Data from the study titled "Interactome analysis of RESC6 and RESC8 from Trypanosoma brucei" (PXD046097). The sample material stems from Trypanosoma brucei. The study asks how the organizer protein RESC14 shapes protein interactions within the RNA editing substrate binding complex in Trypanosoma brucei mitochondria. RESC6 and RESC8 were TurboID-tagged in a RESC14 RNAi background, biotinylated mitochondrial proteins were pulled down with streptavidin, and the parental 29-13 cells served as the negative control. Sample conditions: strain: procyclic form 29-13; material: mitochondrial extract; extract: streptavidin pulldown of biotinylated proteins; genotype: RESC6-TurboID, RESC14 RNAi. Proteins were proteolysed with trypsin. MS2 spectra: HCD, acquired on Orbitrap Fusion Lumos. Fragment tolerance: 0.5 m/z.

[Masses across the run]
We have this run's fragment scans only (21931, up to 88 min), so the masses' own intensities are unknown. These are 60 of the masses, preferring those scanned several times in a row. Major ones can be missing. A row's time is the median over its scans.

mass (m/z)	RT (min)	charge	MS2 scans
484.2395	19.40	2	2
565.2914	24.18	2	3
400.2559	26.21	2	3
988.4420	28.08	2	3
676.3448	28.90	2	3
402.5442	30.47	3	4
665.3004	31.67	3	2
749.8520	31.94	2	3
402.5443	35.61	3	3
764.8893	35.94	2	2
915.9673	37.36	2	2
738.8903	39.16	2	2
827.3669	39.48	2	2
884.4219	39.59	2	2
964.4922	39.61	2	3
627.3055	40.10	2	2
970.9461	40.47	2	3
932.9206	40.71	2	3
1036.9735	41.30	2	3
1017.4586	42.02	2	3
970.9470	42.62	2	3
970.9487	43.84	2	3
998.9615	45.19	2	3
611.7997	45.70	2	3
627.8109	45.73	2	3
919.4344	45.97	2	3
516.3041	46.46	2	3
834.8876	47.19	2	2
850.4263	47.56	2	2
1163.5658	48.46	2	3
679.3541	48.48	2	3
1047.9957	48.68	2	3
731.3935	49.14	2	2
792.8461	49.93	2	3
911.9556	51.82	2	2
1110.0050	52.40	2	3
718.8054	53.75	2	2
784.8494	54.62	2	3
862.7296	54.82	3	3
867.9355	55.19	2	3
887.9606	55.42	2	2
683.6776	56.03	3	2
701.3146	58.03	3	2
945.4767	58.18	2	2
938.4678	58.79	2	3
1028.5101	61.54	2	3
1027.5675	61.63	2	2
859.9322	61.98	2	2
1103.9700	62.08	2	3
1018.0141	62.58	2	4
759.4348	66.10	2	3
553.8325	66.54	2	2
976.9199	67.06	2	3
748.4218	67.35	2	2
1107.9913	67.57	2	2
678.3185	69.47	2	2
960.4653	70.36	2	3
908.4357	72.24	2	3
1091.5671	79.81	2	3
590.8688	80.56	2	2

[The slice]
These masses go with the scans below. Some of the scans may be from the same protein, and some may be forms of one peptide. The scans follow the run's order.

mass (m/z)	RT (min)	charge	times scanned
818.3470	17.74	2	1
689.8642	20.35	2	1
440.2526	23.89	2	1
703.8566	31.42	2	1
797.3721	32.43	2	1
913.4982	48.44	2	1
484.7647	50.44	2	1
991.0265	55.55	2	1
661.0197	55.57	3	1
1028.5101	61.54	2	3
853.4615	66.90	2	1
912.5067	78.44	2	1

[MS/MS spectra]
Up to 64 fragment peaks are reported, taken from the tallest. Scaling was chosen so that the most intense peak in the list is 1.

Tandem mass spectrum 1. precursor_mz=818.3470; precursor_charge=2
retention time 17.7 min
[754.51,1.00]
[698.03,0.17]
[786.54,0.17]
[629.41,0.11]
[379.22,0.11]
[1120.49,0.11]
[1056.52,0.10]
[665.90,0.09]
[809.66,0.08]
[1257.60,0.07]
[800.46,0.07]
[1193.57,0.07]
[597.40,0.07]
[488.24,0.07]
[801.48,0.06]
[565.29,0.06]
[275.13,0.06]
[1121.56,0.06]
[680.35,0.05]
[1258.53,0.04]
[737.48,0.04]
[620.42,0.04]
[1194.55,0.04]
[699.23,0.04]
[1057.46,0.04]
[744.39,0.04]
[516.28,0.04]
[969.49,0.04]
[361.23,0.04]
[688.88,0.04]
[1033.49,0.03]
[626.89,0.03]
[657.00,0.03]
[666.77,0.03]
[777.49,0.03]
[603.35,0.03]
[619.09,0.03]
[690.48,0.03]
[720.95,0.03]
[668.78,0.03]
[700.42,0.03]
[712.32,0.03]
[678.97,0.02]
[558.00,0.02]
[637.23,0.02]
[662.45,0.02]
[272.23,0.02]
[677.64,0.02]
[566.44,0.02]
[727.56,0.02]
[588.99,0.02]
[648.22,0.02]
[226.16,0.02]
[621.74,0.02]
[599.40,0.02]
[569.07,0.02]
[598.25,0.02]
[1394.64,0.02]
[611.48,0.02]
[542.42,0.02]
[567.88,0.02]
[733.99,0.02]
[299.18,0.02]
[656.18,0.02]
Sequence: LQHHSSSDDSGM[Oxidation]YR
Match confidence: firm
Close rivals: none in contention
Source protein: 2-oxoisovalerate dehydrogenase subunit alpha (Tb10.70.7550, Q38CH4)
Fragment annotation: 361.23 -> b3-H2O; 379.22 -> b3; 516.28 -> b4; 542.42 -> y4; 603.35 -> b5; 629.41 -> y5; 662.45 -> a6; 690.48 -> b6; 698.03 -> y12++; 744.39 -> y6; 777.49 -> b7; 1033.49 -> y9; 1120.49 -> y10; 1121.56 -> y10 M+1; 1257.60 -> y11; 1258.53 -> y11 M+1; 1394.64 -> y12

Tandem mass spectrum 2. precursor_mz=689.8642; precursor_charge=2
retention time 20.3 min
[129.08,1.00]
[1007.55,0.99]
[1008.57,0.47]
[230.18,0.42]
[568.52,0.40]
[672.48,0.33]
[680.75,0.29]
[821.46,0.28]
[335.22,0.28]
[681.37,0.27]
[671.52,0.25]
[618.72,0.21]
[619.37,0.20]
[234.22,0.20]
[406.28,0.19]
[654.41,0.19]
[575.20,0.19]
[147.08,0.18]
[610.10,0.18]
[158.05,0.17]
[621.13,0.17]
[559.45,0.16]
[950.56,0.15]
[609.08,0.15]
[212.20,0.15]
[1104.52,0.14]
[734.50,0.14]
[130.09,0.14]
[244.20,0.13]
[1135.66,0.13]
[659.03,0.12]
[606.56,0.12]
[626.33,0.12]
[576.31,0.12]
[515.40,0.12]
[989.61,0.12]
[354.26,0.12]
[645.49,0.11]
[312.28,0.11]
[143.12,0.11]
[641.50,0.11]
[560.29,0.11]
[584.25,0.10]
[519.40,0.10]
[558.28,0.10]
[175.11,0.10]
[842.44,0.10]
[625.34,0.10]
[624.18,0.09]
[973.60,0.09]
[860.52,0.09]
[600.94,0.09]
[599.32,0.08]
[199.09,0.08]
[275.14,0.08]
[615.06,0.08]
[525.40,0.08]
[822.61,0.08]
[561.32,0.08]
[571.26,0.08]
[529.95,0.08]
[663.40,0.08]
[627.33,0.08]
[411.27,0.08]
Sequence: AATKGESGASLATSK
Match confidence: firm
Close rivals: none in contention
Source protein: DNA repair protein, putative (Tb11.01.0530, Q384L8)
Fragment annotation: 129.08 -> y1-H2O; 143.12 -> b2; 147.08 -> y1; 234.22 -> y2; 244.20 -> b3; 335.22 -> y3; 354.26 -> b4-H2O; 406.28 -> y4; 519.40 -> y5; 558.28 -> b6; 568.52 -> y12++; 645.49 -> b7 or y14-H2O++; 654.41 -> y14++; 680.75 -> parent-H2O++; 734.50 -> y8; 821.46 -> y9; 822.61 -> y9 M+1; 842.44 -> b10-H2O; 860.52 -> b10; 950.56 -> y10; 973.60 -> b11; 1007.55 -> y11; 1008.57 -> y11 M+1; 1135.66 -> y12

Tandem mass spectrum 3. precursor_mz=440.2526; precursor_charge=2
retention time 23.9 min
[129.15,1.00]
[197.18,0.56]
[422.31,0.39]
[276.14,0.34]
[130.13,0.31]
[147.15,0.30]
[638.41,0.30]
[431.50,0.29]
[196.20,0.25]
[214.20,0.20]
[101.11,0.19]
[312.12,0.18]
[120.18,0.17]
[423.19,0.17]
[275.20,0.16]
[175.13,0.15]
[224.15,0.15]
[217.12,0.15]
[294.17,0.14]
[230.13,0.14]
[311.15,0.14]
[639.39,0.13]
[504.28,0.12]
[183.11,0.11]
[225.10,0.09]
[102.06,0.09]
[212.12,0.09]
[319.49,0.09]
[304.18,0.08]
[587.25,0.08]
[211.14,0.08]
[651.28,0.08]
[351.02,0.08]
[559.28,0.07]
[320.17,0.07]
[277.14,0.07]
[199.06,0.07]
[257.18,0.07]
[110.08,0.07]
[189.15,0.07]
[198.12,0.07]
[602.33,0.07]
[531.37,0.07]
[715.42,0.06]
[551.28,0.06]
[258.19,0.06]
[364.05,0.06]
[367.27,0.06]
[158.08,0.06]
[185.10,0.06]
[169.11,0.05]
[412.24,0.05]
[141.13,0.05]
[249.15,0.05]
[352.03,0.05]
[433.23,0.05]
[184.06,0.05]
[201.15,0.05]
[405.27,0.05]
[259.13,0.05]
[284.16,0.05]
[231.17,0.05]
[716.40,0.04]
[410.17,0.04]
Sequence: QLSEFKK
Match confidence: good
Close rivals: none in contention
Source protein: 60S ribosomal protein L35, putative (Tb09.160.0700, Q38FW8)
Fragment annotation: 101.11 -> a1; 120.18 -> F immonium; 129.15 -> y1-H2O; 147.15 -> y1; 214.20 -> a2; 224.15 -> b2-H2O; 257.18 -> y2-H2O; 275.20 -> y2; 276.14 -> y4++; 311.15 -> b3-H2O; 312.12 -> b3-NH3; 405.27 -> y3-NH3; 422.31 -> y3; 431.50 -> parent-H2O++; 551.28 -> y4; 587.25 -> b5-H2O; 638.41 -> y5; 639.39 -> y5 M+1; 715.42 -> b6-H2O

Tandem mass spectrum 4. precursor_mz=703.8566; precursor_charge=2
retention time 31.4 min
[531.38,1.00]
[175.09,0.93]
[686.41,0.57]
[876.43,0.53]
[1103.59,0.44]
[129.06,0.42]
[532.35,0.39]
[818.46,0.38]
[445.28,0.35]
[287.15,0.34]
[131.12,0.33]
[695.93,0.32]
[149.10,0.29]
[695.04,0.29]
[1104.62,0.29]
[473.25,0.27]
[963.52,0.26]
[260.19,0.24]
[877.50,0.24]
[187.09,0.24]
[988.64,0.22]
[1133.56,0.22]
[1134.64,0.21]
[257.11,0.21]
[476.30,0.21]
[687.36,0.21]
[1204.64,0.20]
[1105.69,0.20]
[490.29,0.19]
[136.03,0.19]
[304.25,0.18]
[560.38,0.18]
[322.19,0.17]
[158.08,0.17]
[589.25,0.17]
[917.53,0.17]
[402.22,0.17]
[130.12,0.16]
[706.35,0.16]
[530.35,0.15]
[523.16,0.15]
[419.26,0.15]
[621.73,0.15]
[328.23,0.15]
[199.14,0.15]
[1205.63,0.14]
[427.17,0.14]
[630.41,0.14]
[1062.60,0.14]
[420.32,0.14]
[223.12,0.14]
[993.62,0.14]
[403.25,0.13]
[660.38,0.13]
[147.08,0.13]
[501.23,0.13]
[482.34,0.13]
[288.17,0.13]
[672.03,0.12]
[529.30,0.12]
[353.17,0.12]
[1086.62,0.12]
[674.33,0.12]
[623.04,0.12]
Sequence: FRDAVDGDSVAVR
Match confidence: firm
Close rivals: none in contention
Source protein: DNA repair protein, putative (Tb11.01.0530, Q384L8)
Fragment annotation: 175.09 -> y1; 287.15 -> b2-NH3; 304.25 -> b2; 328.23 -> y3-NH3; 402.22 -> b3-NH3; 419.26 -> b3; 473.25 -> b4-NH3; 490.29 -> b4; 531.38 -> y5; 532.35 -> y5 M+1; 589.25 -> b5; 630.41 -> y12++; 686.41 -> b6-H2O or y7-NH3; 695.04 -> parent-H2O++; 818.46 -> y8; 876.43 -> b8; 877.50 -> b8 M+1; 917.53 -> y9; 963.52 -> b9; 988.64 -> y10; 1062.60 -> b10; 1103.59 -> y11; 1104.62 -> y11 M+1; 1133.56 -> b11; 1204.64 -> a12

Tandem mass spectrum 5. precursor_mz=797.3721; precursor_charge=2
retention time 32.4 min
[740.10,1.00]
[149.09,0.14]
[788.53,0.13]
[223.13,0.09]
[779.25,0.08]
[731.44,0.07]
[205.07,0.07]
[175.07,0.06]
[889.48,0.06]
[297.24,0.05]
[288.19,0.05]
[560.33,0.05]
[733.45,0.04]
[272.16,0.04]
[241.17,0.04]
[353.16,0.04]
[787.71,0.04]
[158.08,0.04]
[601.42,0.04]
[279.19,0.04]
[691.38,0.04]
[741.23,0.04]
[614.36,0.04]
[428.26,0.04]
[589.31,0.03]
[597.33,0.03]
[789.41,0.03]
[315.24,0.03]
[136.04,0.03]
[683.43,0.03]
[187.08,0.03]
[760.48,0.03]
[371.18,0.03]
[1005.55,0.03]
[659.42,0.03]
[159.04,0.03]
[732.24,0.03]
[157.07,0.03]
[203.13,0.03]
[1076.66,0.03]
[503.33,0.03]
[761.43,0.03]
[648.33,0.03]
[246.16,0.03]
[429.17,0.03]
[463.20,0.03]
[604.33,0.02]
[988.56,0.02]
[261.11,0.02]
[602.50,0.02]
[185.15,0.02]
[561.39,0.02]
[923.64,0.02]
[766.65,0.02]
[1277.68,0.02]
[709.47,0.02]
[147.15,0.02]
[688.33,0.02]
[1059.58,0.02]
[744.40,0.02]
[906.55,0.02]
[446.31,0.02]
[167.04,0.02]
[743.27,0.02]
Sequence: DPSSMAVYEGERPR
Match confidence: firm
Close rivals: none in contention
Source protein: Uncharacterized protein (Tb03.28C22.530, Q57WC5)
Fragment annotation: 136.04 -> Y immonium; 157.07 -> y1-H2O; 158.08 -> y1-NH3; 175.07 -> y1; 185.15 -> a2; 428.26 -> y3; 503.33 -> y8++; 589.31 -> b6; 597.33 -> y5-NH3; 604.33 -> y10++; 614.36 -> y5; 688.33 -> b7; 691.38 -> y12++; 740.10 -> y13++; 743.27 -> y6; 788.53 -> parent-H2O++; 889.48 -> y7-NH3; 906.55 -> y7; 988.56 -> y8-NH3; 1005.55 -> y8; 1059.58 -> y9-NH3; 1076.66 -> y9; 1277.68 -> y11-NH3

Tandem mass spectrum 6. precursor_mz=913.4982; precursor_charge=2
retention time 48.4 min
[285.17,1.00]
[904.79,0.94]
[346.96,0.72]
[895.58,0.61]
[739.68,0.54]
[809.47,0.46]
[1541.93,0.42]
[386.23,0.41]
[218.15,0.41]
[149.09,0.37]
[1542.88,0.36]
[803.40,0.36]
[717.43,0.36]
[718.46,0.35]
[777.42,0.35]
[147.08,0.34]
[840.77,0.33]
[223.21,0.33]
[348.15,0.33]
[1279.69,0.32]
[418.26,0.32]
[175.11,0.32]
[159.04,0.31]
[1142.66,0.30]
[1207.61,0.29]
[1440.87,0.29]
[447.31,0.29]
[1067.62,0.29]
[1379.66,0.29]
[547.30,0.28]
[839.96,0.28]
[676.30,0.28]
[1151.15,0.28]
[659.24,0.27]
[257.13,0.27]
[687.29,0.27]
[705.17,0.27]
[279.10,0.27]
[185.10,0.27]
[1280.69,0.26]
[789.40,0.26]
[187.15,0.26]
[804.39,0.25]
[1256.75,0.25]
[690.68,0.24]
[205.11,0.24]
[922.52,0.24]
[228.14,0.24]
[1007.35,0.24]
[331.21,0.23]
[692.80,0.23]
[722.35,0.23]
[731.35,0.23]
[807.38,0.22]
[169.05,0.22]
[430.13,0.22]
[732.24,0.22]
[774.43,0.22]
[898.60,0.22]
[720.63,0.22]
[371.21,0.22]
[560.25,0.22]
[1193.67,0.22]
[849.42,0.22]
Sequence: FHTALLDRIPDESIAK
Match confidence: firm
Close rivals: none in contention
Source protein: Uncharacterized protein (Tb03.28C22.530, Q57WC5)
Fragment annotation: 147.08 -> y1; 218.15 -> y2; 257.13 -> a2; 285.17 -> b2; 331.21 -> y3; 386.23 -> b3; 418.26 -> y4; 547.30 -> y5; 839.96 -> y15++; 904.79 -> parent-H2O++; 1067.62 -> b9; 1256.75 -> y11; 1279.69 -> b11; 1280.69 -> b11 M+1; 1440.87 -> y13; 1541.93 -> y14; 1542.88 -> y14 M+1

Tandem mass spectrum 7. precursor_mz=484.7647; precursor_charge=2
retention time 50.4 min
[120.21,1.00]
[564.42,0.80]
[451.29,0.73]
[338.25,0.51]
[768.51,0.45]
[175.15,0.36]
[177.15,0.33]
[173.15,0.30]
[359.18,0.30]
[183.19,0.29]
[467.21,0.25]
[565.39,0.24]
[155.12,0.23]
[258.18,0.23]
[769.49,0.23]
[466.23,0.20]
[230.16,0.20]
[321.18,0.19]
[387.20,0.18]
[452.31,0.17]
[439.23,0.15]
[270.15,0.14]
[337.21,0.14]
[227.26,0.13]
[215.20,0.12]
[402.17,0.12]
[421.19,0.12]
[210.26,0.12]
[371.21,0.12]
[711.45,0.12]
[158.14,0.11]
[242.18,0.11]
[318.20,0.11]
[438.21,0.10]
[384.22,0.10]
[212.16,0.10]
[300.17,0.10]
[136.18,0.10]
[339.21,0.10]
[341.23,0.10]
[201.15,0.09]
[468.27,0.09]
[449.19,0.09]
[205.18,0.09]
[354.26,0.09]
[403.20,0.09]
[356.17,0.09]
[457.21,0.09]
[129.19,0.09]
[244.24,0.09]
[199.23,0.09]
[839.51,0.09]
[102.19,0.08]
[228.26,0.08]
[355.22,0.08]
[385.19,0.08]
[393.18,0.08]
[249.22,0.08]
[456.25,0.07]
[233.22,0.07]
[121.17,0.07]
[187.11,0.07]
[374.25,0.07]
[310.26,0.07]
Sequence: EAGFLLYR
Match confidence: firm
Close rivals: none in contention
Source protein: 2-oxoisovalerate dehydrogenase subunit alpha (Tb10.70.7550, Q38CH4)
Fragment annotation: 102.19 -> a1; 120.21 -> F immonium; 136.18 -> Y immonium; 158.14 -> y1-NH3; 173.15 -> a2; 175.15 -> y1; 183.19 -> b2-H2O; 201.15 -> b2; 230.16 -> a3; 258.18 -> b3; 321.18 -> y2-NH3; 338.25 -> y2; 387.20 -> b4-H2O; 451.29 -> y3; 452.31 -> y3 M+1; 564.42 -> y4; 565.39 -> y4 M+1; 711.45 -> y5; 768.51 -> y6; 769.49 -> y6 M+1; 839.51 -> y7

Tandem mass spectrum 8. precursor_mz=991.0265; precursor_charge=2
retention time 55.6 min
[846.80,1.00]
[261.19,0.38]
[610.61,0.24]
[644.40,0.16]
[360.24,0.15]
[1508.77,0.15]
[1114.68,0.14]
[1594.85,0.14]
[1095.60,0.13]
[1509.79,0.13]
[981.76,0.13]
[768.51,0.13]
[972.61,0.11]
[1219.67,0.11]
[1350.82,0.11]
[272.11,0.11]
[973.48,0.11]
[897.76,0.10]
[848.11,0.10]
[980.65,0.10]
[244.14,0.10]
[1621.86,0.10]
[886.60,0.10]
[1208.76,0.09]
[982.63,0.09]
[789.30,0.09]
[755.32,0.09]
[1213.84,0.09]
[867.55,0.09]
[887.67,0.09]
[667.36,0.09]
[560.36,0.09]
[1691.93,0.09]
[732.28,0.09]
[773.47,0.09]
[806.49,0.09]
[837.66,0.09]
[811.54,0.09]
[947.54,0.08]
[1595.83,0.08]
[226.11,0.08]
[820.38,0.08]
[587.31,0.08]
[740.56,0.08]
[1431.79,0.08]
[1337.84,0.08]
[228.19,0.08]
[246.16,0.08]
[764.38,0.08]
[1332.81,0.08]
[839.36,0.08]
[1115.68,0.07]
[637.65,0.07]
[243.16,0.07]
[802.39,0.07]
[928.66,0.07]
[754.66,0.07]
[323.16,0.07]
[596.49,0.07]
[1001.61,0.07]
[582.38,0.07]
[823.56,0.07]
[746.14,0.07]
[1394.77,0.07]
Sequence: TSTPPFHVLDLEGNIVNK
Match confidence: firm
Close rivals: none in contention
Source protein: 2-oxoisovalerate dehydrogenase subunit alpha (Tb10.70.7550, Q38CH4)
Fragment annotation: 243.16 -> y2-H2O; 244.14 -> y2-NH3; 261.19 -> y2; 272.11 -> b3-H2O; 360.24 -> y3; 587.31 -> y5; 644.40 -> y6; 740.56 -> y13-H2O++ or a7; 768.51 -> b7; 773.47 -> y7; 811.54 -> b15++; 837.66 -> y15-H2O++; 839.36 -> a8; 846.80 -> y15++; 867.55 -> b8; 886.60 -> y8; 980.65 -> b9; 1001.61 -> y9; 1095.60 -> b10; 1114.68 -> y10; 1115.68 -> y10 M+1; 1208.76 -> b11; 1213.84 -> y11; 1332.81 -> y12-H2O; 1337.84 -> b12; 1350.82 -> y12; 1394.77 -> b13; 1508.77 -> b14; 1509.79 -> b14 M+1; 1594.85 -> y14; 1595.83 -> y14 M+1; 1621.86 -> b15; 1691.93 -> y15

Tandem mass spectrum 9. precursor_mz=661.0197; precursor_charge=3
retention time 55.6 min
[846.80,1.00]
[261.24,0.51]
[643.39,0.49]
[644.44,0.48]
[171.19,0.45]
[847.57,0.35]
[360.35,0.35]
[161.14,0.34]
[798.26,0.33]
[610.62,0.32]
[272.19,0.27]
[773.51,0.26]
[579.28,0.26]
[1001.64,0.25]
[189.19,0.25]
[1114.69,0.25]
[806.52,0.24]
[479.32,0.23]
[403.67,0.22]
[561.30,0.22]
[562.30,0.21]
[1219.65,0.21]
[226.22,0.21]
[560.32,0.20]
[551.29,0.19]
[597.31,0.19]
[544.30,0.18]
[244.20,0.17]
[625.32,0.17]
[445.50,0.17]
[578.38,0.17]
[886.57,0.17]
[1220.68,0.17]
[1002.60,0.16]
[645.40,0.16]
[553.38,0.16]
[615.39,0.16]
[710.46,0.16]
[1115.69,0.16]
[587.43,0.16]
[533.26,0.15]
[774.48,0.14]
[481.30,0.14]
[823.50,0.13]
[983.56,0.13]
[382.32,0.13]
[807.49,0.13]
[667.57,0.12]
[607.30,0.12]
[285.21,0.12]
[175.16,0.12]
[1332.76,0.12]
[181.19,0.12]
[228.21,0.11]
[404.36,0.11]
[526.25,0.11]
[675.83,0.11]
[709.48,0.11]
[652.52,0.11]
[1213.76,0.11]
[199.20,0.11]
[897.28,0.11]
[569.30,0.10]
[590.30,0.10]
Same neutral mass as scan 8, in a different charge state and at about the same time. Recurring here: that scan's y5, y6, y7, y8, y9, y10, y11 and y15++.
Sequence: TSTPPFHVLDLEGNIVNK
Match confidence: firm
Close rivals: none in contention
Source protein: 2-oxoisovalerate dehydrogenase subunit alpha (Tb10.70.7550, Q38CH4)
Fragment annotation: 161.14 -> a2; 171.19 -> b2-H2O; 189.19 -> b2; 244.20 -> y2-NH3; 261.24 -> y2; 272.19 -> b3-H2O; 360.35 -> y3; 587.43 -> y5; 607.30 -> y11++; 644.44 -> y6; 645.40 -> y6 M+1; 675.83 -> y12++; 773.51 -> y7; 774.48 -> y7 M+1; 798.26 -> y14++; 846.80 -> y15++; 886.57 -> y8; 897.28 -> y16++; 983.56 -> y9-H2O; 1001.64 -> y9; 1002.60 -> y9 M+1; 1114.69 -> y10; 1115.69 -> y10 M+1; 1213.76 -> y11

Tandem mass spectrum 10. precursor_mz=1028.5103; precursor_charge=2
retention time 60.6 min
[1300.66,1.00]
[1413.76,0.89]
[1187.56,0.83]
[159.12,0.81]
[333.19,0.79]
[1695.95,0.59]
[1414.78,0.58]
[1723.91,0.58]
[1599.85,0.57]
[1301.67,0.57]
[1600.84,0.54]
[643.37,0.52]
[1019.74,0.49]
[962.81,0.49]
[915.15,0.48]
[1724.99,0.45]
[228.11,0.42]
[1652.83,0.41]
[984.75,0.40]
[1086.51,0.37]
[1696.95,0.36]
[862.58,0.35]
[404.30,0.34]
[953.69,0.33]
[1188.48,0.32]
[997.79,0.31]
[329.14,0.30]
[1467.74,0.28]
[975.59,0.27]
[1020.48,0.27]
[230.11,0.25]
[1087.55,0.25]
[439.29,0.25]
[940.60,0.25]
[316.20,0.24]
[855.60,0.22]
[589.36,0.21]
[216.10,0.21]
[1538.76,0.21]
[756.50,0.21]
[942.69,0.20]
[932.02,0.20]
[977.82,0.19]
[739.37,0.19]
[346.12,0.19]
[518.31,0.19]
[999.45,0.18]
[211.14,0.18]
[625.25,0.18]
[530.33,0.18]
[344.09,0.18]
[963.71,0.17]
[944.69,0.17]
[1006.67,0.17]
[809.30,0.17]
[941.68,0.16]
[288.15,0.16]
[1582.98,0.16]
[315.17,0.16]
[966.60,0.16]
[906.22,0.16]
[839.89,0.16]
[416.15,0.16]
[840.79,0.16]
Sequence: unknown

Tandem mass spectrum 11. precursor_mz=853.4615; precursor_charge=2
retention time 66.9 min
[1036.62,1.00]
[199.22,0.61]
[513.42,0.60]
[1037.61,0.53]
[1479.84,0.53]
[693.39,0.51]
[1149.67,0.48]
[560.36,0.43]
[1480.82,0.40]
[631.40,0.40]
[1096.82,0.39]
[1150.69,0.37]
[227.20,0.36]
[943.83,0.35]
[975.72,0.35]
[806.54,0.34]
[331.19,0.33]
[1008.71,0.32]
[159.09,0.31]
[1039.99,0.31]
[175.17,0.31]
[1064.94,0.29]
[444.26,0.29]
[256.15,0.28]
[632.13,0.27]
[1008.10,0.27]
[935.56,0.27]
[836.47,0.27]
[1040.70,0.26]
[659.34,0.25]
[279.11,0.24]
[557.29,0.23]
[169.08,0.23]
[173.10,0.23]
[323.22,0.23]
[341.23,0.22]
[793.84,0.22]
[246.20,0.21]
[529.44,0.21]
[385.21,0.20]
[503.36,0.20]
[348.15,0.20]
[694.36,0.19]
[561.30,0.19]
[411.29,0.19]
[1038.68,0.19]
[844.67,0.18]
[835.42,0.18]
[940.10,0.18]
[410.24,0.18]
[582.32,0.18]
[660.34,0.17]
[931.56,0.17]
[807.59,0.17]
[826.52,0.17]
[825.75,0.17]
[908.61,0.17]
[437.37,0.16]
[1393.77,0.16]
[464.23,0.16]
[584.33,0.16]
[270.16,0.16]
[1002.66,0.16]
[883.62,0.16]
Sequence: IISDQITELGNSFLR
Match confidence: firm
Close rivals: none in contention
Source protein: Sphingomyelin phosphodiesterase, putative (Tb05.6E7.560, Q57U95)
Fragment annotation: 175.17 -> y1; 199.22 -> a2; 227.20 -> b2; 270.16 -> y2-H2O; 411.29 -> b4-H2O; 529.44 -> a5; 557.29 -> b5; 693.39 -> y6; 694.36 -> y6 M+1; 806.54 -> y7; 807.59 -> y7 M+1; 844.67 -> parent-H2O++; 935.56 -> y8; 1036.62 -> y9; 1037.61 -> y9 M+1; 1149.67 -> y10; 1150.69 -> y10 M+1; 1479.84 -> y13; 1480.82 -> y13 M+1

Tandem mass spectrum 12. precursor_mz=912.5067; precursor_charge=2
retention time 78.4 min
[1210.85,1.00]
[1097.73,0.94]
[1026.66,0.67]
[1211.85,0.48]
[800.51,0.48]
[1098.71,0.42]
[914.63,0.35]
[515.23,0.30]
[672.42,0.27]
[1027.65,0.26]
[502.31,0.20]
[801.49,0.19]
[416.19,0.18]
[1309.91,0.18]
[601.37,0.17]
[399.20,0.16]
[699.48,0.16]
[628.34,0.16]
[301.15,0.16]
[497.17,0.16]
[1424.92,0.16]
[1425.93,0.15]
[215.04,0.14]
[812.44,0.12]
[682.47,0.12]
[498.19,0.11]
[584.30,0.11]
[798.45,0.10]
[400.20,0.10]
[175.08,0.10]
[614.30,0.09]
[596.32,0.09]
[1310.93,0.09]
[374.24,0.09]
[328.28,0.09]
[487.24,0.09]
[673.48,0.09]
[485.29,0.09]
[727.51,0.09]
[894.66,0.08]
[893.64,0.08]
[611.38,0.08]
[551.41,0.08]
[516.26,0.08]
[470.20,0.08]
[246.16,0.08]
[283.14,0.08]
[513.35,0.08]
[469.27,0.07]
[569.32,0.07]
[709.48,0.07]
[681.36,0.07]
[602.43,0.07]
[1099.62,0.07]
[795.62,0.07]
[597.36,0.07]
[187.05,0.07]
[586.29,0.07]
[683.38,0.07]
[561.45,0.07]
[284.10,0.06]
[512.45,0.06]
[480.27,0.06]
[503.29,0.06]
Sequence: VDGQDVLAILQAVQQAR
Match confidence: firm
Close rivals: none in contention
Source protein: 2-oxoisovalerate dehydrogenase subunit alpha (Tb10.70.7550, Q38CH4)
Fragment annotation: 175.08 -> y1; 187.05 -> a2; 215.04 -> b2; 246.16 -> y2; 374.24 -> y3; 400.20 -> b4; 485.29 -> y4-NH3; 487.24 -> a5; 497.17 -> b5-H2O; 502.31 -> y4; 503.29 -> y4 M+1; 515.23 -> b5; 516.26 -> b5 M+1; 584.30 -> y5-NH3; 586.29 -> a6; 596.32 -> b6-H2O; 601.37 -> y5; 602.43 -> y5 M+1; 614.30 -> b6; 672.42 -> y6; 673.48 -> y6 M+1; 699.48 -> a7; 709.48 -> b7-H2O; 727.51 -> b7; 798.45 -> b8; 800.51 -> y7; 801.49 -> y7 M+1; 1026.66 -> y9; 1027.65 -> y9 M+1; 1097.73 -> y10; 1098.71 -> y10 M+1; 1210.85 -> y11; 1211.85 -> y11 M+1; 1309.91 -> y12; 1310.93 -> y12 M+1; 1424.92 -> y13; 1425.93 -> y13 M+1

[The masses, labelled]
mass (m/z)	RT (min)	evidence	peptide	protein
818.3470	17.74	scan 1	LQHHSSSDDSGM[Oxidation]YR	2-oxoisovalerate dehydrogenase subunit alpha (Q38CH4)
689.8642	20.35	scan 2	AATKGESGASLATSK	DNA repair protein, putative (Q384L8)
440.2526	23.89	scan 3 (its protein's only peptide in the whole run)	QLSEFKK	60S ribosomal protein L35, putative (Q38FW8) (rests on one peptide)
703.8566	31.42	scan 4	FRDAVDGDSVAVR	DNA repair protein, putative (Q384L8)
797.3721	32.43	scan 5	DPSSMAVYEGERPR	Tb03.28C22.530
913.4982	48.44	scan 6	FHTALLDRIPDESIAK	Tb03.28C22.530
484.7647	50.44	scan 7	EAGFLLYR	2-oxoisovalerate dehydrogenase subunit alpha (Q38CH4)
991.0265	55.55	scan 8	TSTPPFHVLDLEGNIVNK	2-oxoisovalerate dehydrogenase subunit alpha (Q38CH4)
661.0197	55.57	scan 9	TSTPPFHVLDLEGNIVNK	2-oxoisovalerate dehydrogenase subunit alpha (Q38CH4)
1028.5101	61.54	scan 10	no label	-
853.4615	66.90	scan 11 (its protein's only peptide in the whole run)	IISDQITELGNSFLR	Tb05.6E7.560 (rests on one peptide)
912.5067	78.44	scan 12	VDGQDVLAILQAVQQAR	2-oxoisovalerate dehydrogenase subunit alpha (Q38CH4)

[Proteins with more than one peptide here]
- Scans 1, 7, 8, 9 and 12: 4 peptides of 2-oxoisovalerate dehydrogenase subunit alpha (Tb10.70.7550, Q38CH4). These scans cover residues 44-61, 130-137, 275-291 and 310-323 of its 416 residues.
- Scans 2 and 4: 2 peptides of DNA repair protein, putative (Tb11.01.0530, Q384L8). These scans cover residues 504-516 and 707-721 of its 762 residues.
- Scans 5 and 6: 2 peptides of Uncharacterized protein (Tb03.28C22.530, Q57WC5). These scans cover residues 89-102 and 261-276 of its 320 residues.